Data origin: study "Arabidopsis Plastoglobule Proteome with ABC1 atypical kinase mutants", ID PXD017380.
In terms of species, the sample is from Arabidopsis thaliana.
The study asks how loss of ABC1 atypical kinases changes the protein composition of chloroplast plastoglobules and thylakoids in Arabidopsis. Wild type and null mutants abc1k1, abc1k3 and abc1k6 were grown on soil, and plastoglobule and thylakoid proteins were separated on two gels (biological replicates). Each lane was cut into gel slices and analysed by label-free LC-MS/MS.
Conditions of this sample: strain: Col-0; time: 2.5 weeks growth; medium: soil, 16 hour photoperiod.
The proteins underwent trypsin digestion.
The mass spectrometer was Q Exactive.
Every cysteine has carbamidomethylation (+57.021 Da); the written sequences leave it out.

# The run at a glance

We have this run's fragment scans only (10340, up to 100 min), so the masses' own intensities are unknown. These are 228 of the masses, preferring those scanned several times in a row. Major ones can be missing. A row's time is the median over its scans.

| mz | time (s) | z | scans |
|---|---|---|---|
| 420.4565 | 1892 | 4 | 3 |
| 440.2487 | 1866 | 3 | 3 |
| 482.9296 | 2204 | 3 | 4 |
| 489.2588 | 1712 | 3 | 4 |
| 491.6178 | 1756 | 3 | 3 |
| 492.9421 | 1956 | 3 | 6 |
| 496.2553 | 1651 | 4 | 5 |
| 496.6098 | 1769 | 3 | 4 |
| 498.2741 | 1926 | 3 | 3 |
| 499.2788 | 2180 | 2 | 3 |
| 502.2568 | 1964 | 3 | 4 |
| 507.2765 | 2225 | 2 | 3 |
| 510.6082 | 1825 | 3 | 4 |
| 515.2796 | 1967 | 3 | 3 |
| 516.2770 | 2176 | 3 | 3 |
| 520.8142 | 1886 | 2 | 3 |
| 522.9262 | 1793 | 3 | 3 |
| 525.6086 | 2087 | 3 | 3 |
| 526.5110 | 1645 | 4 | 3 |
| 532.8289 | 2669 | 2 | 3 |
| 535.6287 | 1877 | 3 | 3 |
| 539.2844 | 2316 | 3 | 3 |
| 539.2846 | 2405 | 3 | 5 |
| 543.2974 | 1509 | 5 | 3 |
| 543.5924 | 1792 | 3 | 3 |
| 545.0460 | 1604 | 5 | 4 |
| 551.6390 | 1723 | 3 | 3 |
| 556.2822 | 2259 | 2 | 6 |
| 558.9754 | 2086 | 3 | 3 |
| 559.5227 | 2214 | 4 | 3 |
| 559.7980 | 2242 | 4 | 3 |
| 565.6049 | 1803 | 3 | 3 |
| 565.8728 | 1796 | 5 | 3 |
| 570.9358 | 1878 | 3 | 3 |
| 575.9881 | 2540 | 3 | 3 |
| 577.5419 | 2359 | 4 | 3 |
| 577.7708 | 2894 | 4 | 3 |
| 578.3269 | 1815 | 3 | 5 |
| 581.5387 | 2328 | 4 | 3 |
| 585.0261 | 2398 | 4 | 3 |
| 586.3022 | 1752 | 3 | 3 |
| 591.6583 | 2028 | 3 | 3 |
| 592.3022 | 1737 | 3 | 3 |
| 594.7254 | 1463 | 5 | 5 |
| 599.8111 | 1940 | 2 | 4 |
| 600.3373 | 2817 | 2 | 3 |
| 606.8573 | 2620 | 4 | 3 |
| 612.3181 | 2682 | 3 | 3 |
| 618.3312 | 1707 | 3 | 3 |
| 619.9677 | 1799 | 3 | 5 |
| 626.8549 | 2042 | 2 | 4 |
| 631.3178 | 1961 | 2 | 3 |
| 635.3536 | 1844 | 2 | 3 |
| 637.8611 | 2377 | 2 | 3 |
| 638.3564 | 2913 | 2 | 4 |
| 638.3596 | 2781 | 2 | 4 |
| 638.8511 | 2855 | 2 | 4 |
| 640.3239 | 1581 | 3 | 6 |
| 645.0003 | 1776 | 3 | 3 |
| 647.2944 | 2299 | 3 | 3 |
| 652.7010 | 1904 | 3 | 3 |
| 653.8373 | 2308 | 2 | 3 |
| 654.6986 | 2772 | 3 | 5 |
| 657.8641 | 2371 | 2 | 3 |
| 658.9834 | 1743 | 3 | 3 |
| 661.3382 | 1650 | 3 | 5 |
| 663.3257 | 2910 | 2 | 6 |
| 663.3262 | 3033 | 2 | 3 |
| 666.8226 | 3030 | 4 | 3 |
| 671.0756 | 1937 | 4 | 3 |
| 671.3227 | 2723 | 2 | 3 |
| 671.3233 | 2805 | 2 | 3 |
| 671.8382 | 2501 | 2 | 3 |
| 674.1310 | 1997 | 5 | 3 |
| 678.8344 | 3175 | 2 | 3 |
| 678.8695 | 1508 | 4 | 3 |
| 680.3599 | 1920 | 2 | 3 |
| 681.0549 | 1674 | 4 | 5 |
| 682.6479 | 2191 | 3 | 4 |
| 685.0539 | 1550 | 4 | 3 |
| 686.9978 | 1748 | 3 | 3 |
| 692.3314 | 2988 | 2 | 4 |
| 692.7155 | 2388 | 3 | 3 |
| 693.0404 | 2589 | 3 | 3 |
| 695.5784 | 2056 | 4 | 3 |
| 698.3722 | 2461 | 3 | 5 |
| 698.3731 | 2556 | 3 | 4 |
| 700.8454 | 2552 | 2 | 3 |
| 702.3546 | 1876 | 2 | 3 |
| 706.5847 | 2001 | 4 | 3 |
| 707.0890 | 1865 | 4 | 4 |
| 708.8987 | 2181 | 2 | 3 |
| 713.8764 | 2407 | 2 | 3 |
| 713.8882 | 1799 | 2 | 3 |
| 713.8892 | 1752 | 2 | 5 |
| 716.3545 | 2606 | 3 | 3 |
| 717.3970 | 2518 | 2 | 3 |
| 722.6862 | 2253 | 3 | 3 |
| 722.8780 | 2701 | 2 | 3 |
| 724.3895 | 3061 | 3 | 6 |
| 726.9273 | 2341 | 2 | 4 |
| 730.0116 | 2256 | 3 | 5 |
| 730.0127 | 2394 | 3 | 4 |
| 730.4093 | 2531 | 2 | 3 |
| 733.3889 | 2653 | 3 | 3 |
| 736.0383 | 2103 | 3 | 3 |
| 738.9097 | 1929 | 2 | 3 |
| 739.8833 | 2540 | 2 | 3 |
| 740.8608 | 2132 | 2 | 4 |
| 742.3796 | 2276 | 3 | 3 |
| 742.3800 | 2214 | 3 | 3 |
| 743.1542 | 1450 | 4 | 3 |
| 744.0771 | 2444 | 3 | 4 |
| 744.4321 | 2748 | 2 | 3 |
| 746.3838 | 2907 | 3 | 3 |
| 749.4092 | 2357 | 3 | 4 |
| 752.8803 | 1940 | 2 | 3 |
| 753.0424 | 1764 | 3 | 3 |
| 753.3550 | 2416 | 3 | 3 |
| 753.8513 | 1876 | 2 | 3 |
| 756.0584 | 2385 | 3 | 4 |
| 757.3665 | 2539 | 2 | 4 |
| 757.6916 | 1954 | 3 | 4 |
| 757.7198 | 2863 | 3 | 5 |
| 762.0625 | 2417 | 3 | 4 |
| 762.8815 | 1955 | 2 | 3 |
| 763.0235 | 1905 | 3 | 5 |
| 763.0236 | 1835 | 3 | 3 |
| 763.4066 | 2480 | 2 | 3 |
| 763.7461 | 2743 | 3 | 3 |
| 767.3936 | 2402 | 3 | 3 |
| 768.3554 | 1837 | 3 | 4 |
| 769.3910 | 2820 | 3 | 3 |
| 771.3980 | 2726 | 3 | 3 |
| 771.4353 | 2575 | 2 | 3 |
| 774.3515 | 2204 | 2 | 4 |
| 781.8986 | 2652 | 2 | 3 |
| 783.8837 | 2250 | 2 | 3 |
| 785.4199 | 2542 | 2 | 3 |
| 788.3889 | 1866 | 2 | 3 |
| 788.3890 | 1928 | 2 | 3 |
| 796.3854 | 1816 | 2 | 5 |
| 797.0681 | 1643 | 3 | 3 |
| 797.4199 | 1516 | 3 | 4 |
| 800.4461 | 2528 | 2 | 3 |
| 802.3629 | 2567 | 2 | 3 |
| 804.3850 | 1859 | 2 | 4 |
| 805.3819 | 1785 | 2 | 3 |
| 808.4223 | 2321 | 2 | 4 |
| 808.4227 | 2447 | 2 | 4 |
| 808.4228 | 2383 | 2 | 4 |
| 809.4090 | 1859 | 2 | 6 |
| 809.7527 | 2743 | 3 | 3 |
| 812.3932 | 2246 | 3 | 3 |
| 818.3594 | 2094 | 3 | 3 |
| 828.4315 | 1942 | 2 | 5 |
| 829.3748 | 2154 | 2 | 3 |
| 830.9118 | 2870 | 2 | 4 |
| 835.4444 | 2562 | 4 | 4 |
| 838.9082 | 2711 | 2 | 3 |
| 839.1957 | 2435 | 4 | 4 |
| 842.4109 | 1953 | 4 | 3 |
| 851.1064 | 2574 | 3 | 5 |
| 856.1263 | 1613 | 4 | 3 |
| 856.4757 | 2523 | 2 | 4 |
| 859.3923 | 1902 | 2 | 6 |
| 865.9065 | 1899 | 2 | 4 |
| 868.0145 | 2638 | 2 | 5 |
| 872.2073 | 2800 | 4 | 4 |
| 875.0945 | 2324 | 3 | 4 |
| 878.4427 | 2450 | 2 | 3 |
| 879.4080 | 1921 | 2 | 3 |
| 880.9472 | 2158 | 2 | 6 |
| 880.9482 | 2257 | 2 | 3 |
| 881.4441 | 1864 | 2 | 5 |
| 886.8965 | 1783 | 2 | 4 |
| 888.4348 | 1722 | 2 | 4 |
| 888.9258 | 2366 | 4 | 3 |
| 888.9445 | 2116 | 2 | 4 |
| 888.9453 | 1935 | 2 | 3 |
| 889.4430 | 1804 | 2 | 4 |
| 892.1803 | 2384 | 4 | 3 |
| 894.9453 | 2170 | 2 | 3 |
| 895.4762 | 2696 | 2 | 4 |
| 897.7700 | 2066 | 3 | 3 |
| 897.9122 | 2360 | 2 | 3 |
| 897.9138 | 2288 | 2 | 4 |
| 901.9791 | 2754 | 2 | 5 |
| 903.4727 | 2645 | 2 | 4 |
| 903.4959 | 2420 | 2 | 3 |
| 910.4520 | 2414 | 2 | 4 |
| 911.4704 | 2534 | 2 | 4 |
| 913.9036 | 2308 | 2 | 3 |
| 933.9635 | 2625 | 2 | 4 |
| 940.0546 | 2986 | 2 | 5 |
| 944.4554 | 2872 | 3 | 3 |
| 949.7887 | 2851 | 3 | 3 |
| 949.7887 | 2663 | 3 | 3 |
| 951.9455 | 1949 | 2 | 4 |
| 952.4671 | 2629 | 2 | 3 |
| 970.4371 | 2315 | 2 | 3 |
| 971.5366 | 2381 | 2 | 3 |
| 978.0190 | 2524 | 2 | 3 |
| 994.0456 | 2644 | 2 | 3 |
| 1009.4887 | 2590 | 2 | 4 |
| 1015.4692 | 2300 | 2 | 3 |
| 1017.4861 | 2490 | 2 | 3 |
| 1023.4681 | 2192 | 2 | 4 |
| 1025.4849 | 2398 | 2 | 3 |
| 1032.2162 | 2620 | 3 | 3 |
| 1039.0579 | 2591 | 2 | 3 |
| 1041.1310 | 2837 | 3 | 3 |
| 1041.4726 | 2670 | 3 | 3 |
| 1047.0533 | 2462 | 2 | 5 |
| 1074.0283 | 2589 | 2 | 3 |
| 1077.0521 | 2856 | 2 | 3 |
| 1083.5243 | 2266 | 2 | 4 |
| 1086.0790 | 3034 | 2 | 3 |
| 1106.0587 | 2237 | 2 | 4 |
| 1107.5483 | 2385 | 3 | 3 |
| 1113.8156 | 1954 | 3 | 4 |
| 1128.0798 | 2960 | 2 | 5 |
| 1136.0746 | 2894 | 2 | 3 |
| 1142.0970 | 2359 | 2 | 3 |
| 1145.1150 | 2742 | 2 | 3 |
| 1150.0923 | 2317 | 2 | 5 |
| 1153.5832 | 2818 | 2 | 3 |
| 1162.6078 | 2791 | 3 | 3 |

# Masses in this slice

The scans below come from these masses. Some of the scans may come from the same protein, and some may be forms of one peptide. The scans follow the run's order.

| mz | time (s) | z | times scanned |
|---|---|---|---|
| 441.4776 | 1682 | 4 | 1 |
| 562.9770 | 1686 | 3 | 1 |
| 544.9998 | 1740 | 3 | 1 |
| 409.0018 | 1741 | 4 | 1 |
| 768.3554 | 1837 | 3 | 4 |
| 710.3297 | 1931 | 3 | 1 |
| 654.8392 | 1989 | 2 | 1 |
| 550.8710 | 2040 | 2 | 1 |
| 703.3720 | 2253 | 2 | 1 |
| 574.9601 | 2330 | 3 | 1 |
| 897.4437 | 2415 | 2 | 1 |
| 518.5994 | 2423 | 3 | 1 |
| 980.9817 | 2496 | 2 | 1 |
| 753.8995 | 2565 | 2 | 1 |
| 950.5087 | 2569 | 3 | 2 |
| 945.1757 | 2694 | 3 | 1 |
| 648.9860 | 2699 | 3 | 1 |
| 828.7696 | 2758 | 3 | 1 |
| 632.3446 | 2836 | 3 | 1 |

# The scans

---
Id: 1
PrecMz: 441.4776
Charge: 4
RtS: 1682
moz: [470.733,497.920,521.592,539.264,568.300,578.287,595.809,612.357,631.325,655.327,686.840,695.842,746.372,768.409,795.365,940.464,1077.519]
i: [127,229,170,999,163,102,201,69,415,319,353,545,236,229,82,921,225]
Assigned peaks:
568.30,y4
655.33,y5
768.41,y6
940.46,y8
470.73,y8++
1077.52,y9
539.26,y9++
595.81,y10++
631.33,y11++
695.84,y12++
746.37,y13++
497.92,y13+++
521.59,y14+++
686.84,y12-H2O++
Best candidate: SIATEALHGDISQHQR
Certainty: very high, 99%
Not ruled out: none close
From: DEAD-box ATP-dependent RNA helicase 3, chloroplastic (RH3, Q8L7S8)

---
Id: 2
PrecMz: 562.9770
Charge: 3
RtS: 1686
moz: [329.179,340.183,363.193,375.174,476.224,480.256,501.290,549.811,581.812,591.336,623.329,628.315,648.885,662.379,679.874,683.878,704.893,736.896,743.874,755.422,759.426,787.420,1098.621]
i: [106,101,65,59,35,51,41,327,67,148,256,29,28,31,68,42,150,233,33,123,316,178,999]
Assigned peaks:
363.19,y3
662.38,y6
759.43,y7
501.29,y10++
1098.62,y11
549.81,y11++
623.33,y12++
679.87,y13++
736.90,y14++
787.42,y15++
329.18,b3
591.34,y12-CH4SO++
704.89,y14-CH4SO++
755.42,y15-CH4SO++
375.17,NIM[+15.9949] internal
Best candidate: LTNIM[+15.9949]PGGKPISVTDK
Certainty: very high, 99%
Not ruled out: none close
From: Peroxisomal fatty acid beta-oxidation multifunctional protein AIM1 (AIM1, Q9ZPI6)

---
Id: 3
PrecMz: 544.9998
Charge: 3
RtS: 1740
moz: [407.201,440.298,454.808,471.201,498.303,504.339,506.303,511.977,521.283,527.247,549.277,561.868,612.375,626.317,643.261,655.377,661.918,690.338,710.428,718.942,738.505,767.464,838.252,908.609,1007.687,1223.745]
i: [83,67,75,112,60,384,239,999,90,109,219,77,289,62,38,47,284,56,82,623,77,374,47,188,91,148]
Assigned peaks:
738.51,y6
908.61,y8
454.81,y8++
1007.69,y9
504.34,y9++
1223.75,y11
612.38,y11++
661.92,y12++
718.94,y13++
767.46,y14++
511.98,y14+++
626.32,b6
710.43,y13-NH3++
527.25,PNVTD internal
Best candidate: VPNVTDVGLKPRPIK
Certainty: very high, 99%
Not ruled out: none close
From: Peroxisomal fatty acid beta-oxidation multifunctional protein AIM1 (AIM1, Q9ZPI6)

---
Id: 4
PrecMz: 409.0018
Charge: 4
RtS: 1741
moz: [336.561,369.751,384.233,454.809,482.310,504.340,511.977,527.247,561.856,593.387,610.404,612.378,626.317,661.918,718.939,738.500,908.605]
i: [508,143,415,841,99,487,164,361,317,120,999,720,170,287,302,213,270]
The same neutral mass as scan 3, at another charge and at about the same time. Recurring here: scan 3's y6, y8, y8++, y9++, y11++, y12++, y13++ and y14+++.
Assigned peaks:
610.40,y5
738.50,y6
369.75,y6++
908.61,y8
454.81,y8++
504.34,y9++
336.56,y9+++
561.86,y10++
612.38,y11++
661.92,y12++
718.94,y13++
511.98,y14+++
384.23,y14++++
626.32,b6
593.39,y5-NH3
527.25,PNVTD internal
Best candidate: VPNVTDVGLKPRPIK
Certainty: very high, 99%
Not ruled out: none close
From: Peroxisomal fatty acid beta-oxidation multifunctional protein AIM1 (AIM1, Q9ZPI6)

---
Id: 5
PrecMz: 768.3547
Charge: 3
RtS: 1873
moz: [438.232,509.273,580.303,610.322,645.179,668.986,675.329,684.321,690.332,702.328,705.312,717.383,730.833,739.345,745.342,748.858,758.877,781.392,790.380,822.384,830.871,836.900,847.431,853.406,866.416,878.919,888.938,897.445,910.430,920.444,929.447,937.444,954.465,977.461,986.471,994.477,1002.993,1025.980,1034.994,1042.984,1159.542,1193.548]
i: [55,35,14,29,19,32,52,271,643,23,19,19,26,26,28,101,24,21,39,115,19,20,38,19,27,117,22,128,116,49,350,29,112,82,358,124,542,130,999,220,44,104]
Assigned peaks:
438.23,y4
509.27,y5
610.32,y6
853.41,y8
910.43,y9
1193.55,y12
675.33,y13++
748.86,y14++
822.38,y15++
790.38,y15-CH4SO++
Best candidate: AMPN[+0.9840]IMM[+15.9949]FRPADGNETAGAYK as its M+1 isotope
Certainty: low, 45%
Not ruled out: AMPNIMM[+15.9949]FRPADGNETAGAYK as its M+2 isotope (very low, 35%); AMPNIM[+15.9949]MFRPADGNETAGAYK as its M+2 isotope (very low, 5%); other (very low, 15%)
From: Transketolase-2, chloroplastic (TKL-2, F4IW47)

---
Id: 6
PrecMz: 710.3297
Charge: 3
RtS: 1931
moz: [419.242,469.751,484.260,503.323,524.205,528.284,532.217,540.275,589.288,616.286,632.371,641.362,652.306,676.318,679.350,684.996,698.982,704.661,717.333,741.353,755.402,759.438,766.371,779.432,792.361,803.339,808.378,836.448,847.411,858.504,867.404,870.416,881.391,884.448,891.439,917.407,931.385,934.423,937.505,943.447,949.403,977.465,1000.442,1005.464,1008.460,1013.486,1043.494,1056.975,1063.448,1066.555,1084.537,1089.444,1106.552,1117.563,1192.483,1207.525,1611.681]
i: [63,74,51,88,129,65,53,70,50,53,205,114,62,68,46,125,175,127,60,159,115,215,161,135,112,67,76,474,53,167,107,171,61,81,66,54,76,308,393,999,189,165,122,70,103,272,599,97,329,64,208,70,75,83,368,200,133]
Assigned peaks:
503.32,y4
632.37,y5
779.43,y6
836.45,y7
937.51,y8
1066.56,y9
943.45,y15++
676.32,b5
1063.45,b8
532.22,b8++
1192.48,b9
589.29,y10-H2O++
934.42,y15-H2O++
704.66,precursor-NH3+++
Best candidate: NEFEREEEETGFELDKK
Certainty: very high, 99%
Not ruled out: none close
From: Protein PLASTID TRANSCRIPTIONALLY ACTIVE 12, chloroplastic (PTAC12, F4IHY7)

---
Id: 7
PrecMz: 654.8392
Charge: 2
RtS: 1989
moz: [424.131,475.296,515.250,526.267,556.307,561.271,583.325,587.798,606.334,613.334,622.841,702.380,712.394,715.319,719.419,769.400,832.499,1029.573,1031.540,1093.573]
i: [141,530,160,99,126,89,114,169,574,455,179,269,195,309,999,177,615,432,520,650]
Assigned peaks:
475.30,y5
606.33,y6
719.42,y7
832.50,y8
1093.57,y10
702.38,y7-NH3
526.27,b5-CH4SO
622.84,precursor-CH4SO++
Best candidate: SQNM[+15.9949]ILMGGLTK
Certainty: high, 90%
Not ruled out: none close
From: NAD(P)H-quinone oxidoreductase subunit 5, chloroplastic (ndhF, P56752)

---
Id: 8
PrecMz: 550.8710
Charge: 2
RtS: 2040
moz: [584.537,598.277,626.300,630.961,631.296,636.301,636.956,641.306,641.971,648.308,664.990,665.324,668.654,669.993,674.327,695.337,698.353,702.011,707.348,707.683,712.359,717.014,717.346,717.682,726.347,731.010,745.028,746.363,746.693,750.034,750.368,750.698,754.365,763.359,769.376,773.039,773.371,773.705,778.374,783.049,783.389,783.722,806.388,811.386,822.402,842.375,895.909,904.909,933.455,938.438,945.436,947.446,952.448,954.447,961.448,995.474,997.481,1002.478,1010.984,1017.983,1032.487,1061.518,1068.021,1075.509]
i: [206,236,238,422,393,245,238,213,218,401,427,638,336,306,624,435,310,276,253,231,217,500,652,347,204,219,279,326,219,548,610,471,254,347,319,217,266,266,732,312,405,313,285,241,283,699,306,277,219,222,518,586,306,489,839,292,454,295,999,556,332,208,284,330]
Assigned peaks: nothing assigned
Best candidate: unassigned

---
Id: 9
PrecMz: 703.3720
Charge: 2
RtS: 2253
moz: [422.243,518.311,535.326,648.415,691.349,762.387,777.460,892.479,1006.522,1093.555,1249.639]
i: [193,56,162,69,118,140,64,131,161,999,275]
Assigned peaks:
422.24,y4
535.33,y5
648.42,y6
777.46,y7
892.48,y8
1006.52,y9
1093.56,y10
1249.64,y12
Best candidate: GVGVSNDEILGFAK
Certainty: very high, 99%
Not ruled out: none close
From: Mitochondrial proton/calcium exchanger protein (LETM2, F4IBH5)

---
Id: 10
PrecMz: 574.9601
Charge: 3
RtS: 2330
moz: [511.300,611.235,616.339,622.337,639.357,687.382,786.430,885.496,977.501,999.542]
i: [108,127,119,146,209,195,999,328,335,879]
Assigned peaks:
511.30,y4
639.36,y5
786.43,y6
885.50,y7
999.54,y8
622.34,y5-NH3
Best candidate: FSGGFDINVFQQVHK
Certainty: high, 90%
Not ruled out: none close
From: Peroxisomal fatty acid beta-oxidation multifunctional protein AIM1 (AIM1, Q9ZPI6)

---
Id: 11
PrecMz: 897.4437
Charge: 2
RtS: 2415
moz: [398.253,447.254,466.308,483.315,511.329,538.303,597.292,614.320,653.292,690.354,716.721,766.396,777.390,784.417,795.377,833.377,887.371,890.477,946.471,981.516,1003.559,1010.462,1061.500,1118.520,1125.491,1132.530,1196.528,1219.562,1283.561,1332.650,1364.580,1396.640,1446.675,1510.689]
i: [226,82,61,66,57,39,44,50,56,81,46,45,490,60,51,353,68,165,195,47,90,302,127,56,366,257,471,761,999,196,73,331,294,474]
Assigned peaks:
653.29,y5
1010.46,y8
1125.49,y9
1196.53,y10
1283.56,y11
1396.64,y12
1510.69,y13
511.33,b5
784.42,b8
833.38,y7-CH4SO
946.47,y8-CH4SO
1132.53,y10-CH4SO
1219.56,y11-CH4SO
1332.65,y12-CH4SO
Best candidate: VAINLSADLPM[+15.9949]SFEDR
Certainty: high, 90%
Not ruled out: none close
From: Magnesium-chelatase subunit ChlD, chloroplastic (CHLD, Q9SJE1)

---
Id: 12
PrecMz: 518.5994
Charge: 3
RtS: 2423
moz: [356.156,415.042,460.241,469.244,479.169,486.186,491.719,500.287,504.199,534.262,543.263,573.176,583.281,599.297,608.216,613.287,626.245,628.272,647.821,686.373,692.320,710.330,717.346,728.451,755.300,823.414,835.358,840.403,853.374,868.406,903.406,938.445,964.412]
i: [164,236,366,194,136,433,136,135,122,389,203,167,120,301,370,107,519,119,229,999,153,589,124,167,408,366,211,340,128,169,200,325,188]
Assigned peaks:
613.29,y5
710.33,y6
823.41,y7
938.45,y8
543.26,y9++
692.32,y6-H2O
534.26,y9-H2O++
647.82,y12-H2O++
Best candidate: IQGAVFDLPEEIAK with an aluminium ion in place of three protons (+23.958 Da) (unlocalised)
Certainty: low, 40%
Not ruled out: other (low, 60%)
From: DEAD-box ATP-dependent RNA helicase 3, chloroplastic (RH3, Q8L7S8), if the peptide is right

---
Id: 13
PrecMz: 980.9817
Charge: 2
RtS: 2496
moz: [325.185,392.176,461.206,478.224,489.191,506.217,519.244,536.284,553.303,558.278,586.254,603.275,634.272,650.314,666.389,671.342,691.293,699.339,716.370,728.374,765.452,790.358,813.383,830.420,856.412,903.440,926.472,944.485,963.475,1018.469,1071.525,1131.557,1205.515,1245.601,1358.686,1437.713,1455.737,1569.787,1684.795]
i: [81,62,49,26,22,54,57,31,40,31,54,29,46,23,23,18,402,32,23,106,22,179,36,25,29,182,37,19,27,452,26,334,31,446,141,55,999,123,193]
Assigned peaks:
519.24,y4
634.27,y5
691.29,y6
790.36,y7
903.44,y8
1018.47,y9
1131.56,y10
1245.60,y11
1358.69,y12
1455.74,y13
728.37,y13++
1569.79,y14
1684.80,y15
392.18,b3
506.22,b4
603.28,b5
716.37,b6
830.42,b7
671.34,y12-NH3++
1437.71,y13-H2O
489.19,b4-NH3
586.25,b5-NH3
699.34,b6-NH3
813.38,b7-NH3
926.47,b8-NH3
553.30,PLNID internal
666.39,PLNIDL internal
Best candidate: YLDNPLNIDLVGDQDEK
Certainty: very high, 99%
Not ruled out: none close
From: DEAD-box ATP-dependent RNA helicase 3, chloroplastic (RH3, Q8L7S8)

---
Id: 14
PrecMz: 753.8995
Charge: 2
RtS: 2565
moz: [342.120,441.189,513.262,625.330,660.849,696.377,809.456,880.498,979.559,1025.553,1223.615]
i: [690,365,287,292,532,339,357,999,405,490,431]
Assigned peaks:
625.33,y5
696.38,y6
809.46,y7
880.50,y8
979.56,y9
1223.62,y11
660.85,y12++
Best candidate: VSPDEVALAAMYLK
Certainty: very high, 99%
Not ruled out: none close
From: Mitochondrial proton/calcium exchanger protein (LETM2, F4IBH5)

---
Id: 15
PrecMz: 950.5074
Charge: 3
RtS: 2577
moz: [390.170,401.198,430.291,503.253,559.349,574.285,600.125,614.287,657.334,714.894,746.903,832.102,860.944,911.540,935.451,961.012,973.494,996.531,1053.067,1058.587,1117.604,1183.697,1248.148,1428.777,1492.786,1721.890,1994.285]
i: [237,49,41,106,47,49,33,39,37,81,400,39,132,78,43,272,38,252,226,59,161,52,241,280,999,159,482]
Assigned peaks:
559.35,y5
911.54,y9
1058.59,y10
1492.79,y14
746.90,y14++
860.94,y16++
961.01,y18++
996.53,y19++
1053.07,y20++
1117.60,y21++
832.10,y23+++
714.89,y14-CH4SO++
390.17,EPY internal
503.25,LEPY internal
574.29,PYEIA internal
Best candidate: LLEPYEIATVEVPEAHM[+15.9949]GPVVELLGK
Certainty: high, 90%
Not ruled out: none close
From: Putative elongation factor TypA-like SVR3, chloroplastic (SVR3, F4K410)

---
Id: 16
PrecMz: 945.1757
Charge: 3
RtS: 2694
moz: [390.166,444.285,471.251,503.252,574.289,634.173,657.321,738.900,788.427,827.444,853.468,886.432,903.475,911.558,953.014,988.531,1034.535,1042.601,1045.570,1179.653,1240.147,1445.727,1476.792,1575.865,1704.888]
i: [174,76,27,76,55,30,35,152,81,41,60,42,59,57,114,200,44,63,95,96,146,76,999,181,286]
Compared with scan 15, the neutral mass is about 16.00 Da lighter. Shared peaks include that scan's y9. Moved by the same mass, divided by the ion's charge: that scan's y10 to 1042.60, y14 to 1476.79, y14++ to 738.90, y18++ to 953.01, y19++ to 988.53.
Assigned peaks:
911.56,y9
1042.60,y10
1179.65,y11
1476.79,y14
738.90,y14++
1575.87,y15
788.43,y15++
1704.89,y16
953.01,y18++
988.53,y19++
390.17,EPY internal
503.25,LEPY internal
574.29,PYEIA internal
Best candidate: LLEPYEIATVEVPEAHMGPVVELLGK
Certainty: high, 90%
Not ruled out: none close
From: Putative elongation factor TypA-like SVR3, chloroplastic (SVR3, F4K410)

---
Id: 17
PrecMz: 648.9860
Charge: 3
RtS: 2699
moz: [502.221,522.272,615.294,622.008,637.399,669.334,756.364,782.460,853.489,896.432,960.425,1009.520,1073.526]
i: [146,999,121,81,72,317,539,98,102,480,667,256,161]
Assigned peaks:
522.27,y4
669.33,y5
756.36,y6
960.43,y8
1073.53,y9
502.22,b5
615.29,b6
896.43,y8-CH4SO
Best candidate: ASDLDIASVLGM[+15.9949]SFPSYR
Certainty: high, 90%
Not ruled out: none close
From: Peroxisomal fatty acid beta-oxidation multifunctional protein AIM1 (AIM1, Q9ZPI6)

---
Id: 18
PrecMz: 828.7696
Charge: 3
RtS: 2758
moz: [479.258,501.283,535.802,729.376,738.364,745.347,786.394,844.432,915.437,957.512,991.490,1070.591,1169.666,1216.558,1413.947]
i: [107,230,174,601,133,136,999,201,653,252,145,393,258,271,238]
Assigned peaks:
501.28,y4
729.38,y6
786.39,y7
915.44,y8
1216.56,y11
745.35,b7
844.43,b8
957.51,b9
1070.59,b10
1169.67,b11
Best candidate: VLNM[+15.9949]VDGVLLVVDSVEGPMPQTR
Certainty: high, 90%
Not ruled out: none close
From: Putative elongation factor TypA-like SVR3, chloroplastic (SVR3, F4K410)

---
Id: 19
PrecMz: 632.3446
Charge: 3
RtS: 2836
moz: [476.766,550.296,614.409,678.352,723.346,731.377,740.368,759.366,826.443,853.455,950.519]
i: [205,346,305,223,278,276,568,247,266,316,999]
Assigned peaks:
550.30,y4
740.37,y5
853.46,y6
950.52,y7
731.38,b7
723.35,y5-NH3
826.44,b8-H2O
Best candidate: IPANYTALTPLW[+3.9949]FLDR
Certainty: low, 40%
Not ruled out: other (low, 60%)
From: Acetate/butyrate--CoA ligase AAE7, peroxisomal (AAE7, Q8VZF1), if the peptide is right

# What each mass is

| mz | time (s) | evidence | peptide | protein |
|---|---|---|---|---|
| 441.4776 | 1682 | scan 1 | SIATEALHGDISQHQR | RH3 |
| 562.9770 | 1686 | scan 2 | LTNIM[+15.9949]PGGKPISVTDK | AIM1 |
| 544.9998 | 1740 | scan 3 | VPNVTDVGLKPRPIK | AIM1 |
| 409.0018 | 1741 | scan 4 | VPNVTDVGLKPRPIK | AIM1 |
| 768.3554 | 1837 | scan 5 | AMPN[+0.9840]IMM[+15.9949]FRPADGNETAGAYK as its M+1 isotope (modification uncertain) | TKL-2 |
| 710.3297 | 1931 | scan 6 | NEFEREEEETGFELDKK | PTAC12 |
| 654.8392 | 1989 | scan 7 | SQNM[+15.9949]ILMGGLTK | ndhF |
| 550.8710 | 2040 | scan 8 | unknown | - |
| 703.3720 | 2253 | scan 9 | GVGVSNDEILGFAK | LETM2 |
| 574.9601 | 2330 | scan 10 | FSGGFDINVFQQVHK | AIM1 |
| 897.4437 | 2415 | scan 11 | VAINLSADLPM[+15.9949]SFEDR | CHLD |
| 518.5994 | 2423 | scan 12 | IQGAVFDLPEEIAK with an aluminium ion in place of three protons (+23.958 Da) (unlocalised) (only a guess) | RH3, if the peptide is right |
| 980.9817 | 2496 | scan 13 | YLDNPLNIDLVGDQDEK | RH3 |
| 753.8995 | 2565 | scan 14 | VSPDEVALAAMYLK | LETM2 |
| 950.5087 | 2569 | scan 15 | LLEPYEIATVEVPEAHM[+15.9949]GPVVELLGK | SVR3 |
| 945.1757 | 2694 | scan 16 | LLEPYEIATVEVPEAHMGPVVELLGK | SVR3 |
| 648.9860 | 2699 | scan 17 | ASDLDIASVLGM[+15.9949]SFPSYR | AIM1 |
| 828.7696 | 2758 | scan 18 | VLNM[+15.9949]VDGVLLVVDSVEGPMPQTR | SVR3 |
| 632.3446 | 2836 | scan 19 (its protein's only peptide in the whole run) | IPANYTALTPLW[+3.9949]FLDR (only a guess) | AAE7, if the peptide is right (rests on one peptide) |

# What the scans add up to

- Scans 1 and 13: 2 peptides of DEAD-box ATP-dependent RNA helicase 3, chloroplastic (RH3, Q8L7S8). These scans cover residues 304-320 and 374-389 of its 748 residues. Scan 12 may belong here too.
- Scans 2, 3, 4, 10 and 17: 4 peptides of Peroxisomal fatty acid beta-oxidation multifunctional protein AIM1 (AIM1, Q9ZPI6). These scans cover residues 62-76, 296-310, 607-622 and 648-665 of its 721 residues.
- Scans 9 and 14: 2 peptides of Mitochondrial proton/calcium exchanger protein (LETM2, F4IBH5). These scans cover residues 330-343 and 673-686 of its 736 residues.
- Scans 15, 16 and 18: 2 peptides of Putative elongation factor TypA-like SVR3, chloroplastic (SVR3, F4K410). These scans cover residues 165-187 and 473-498 of its 675 residues.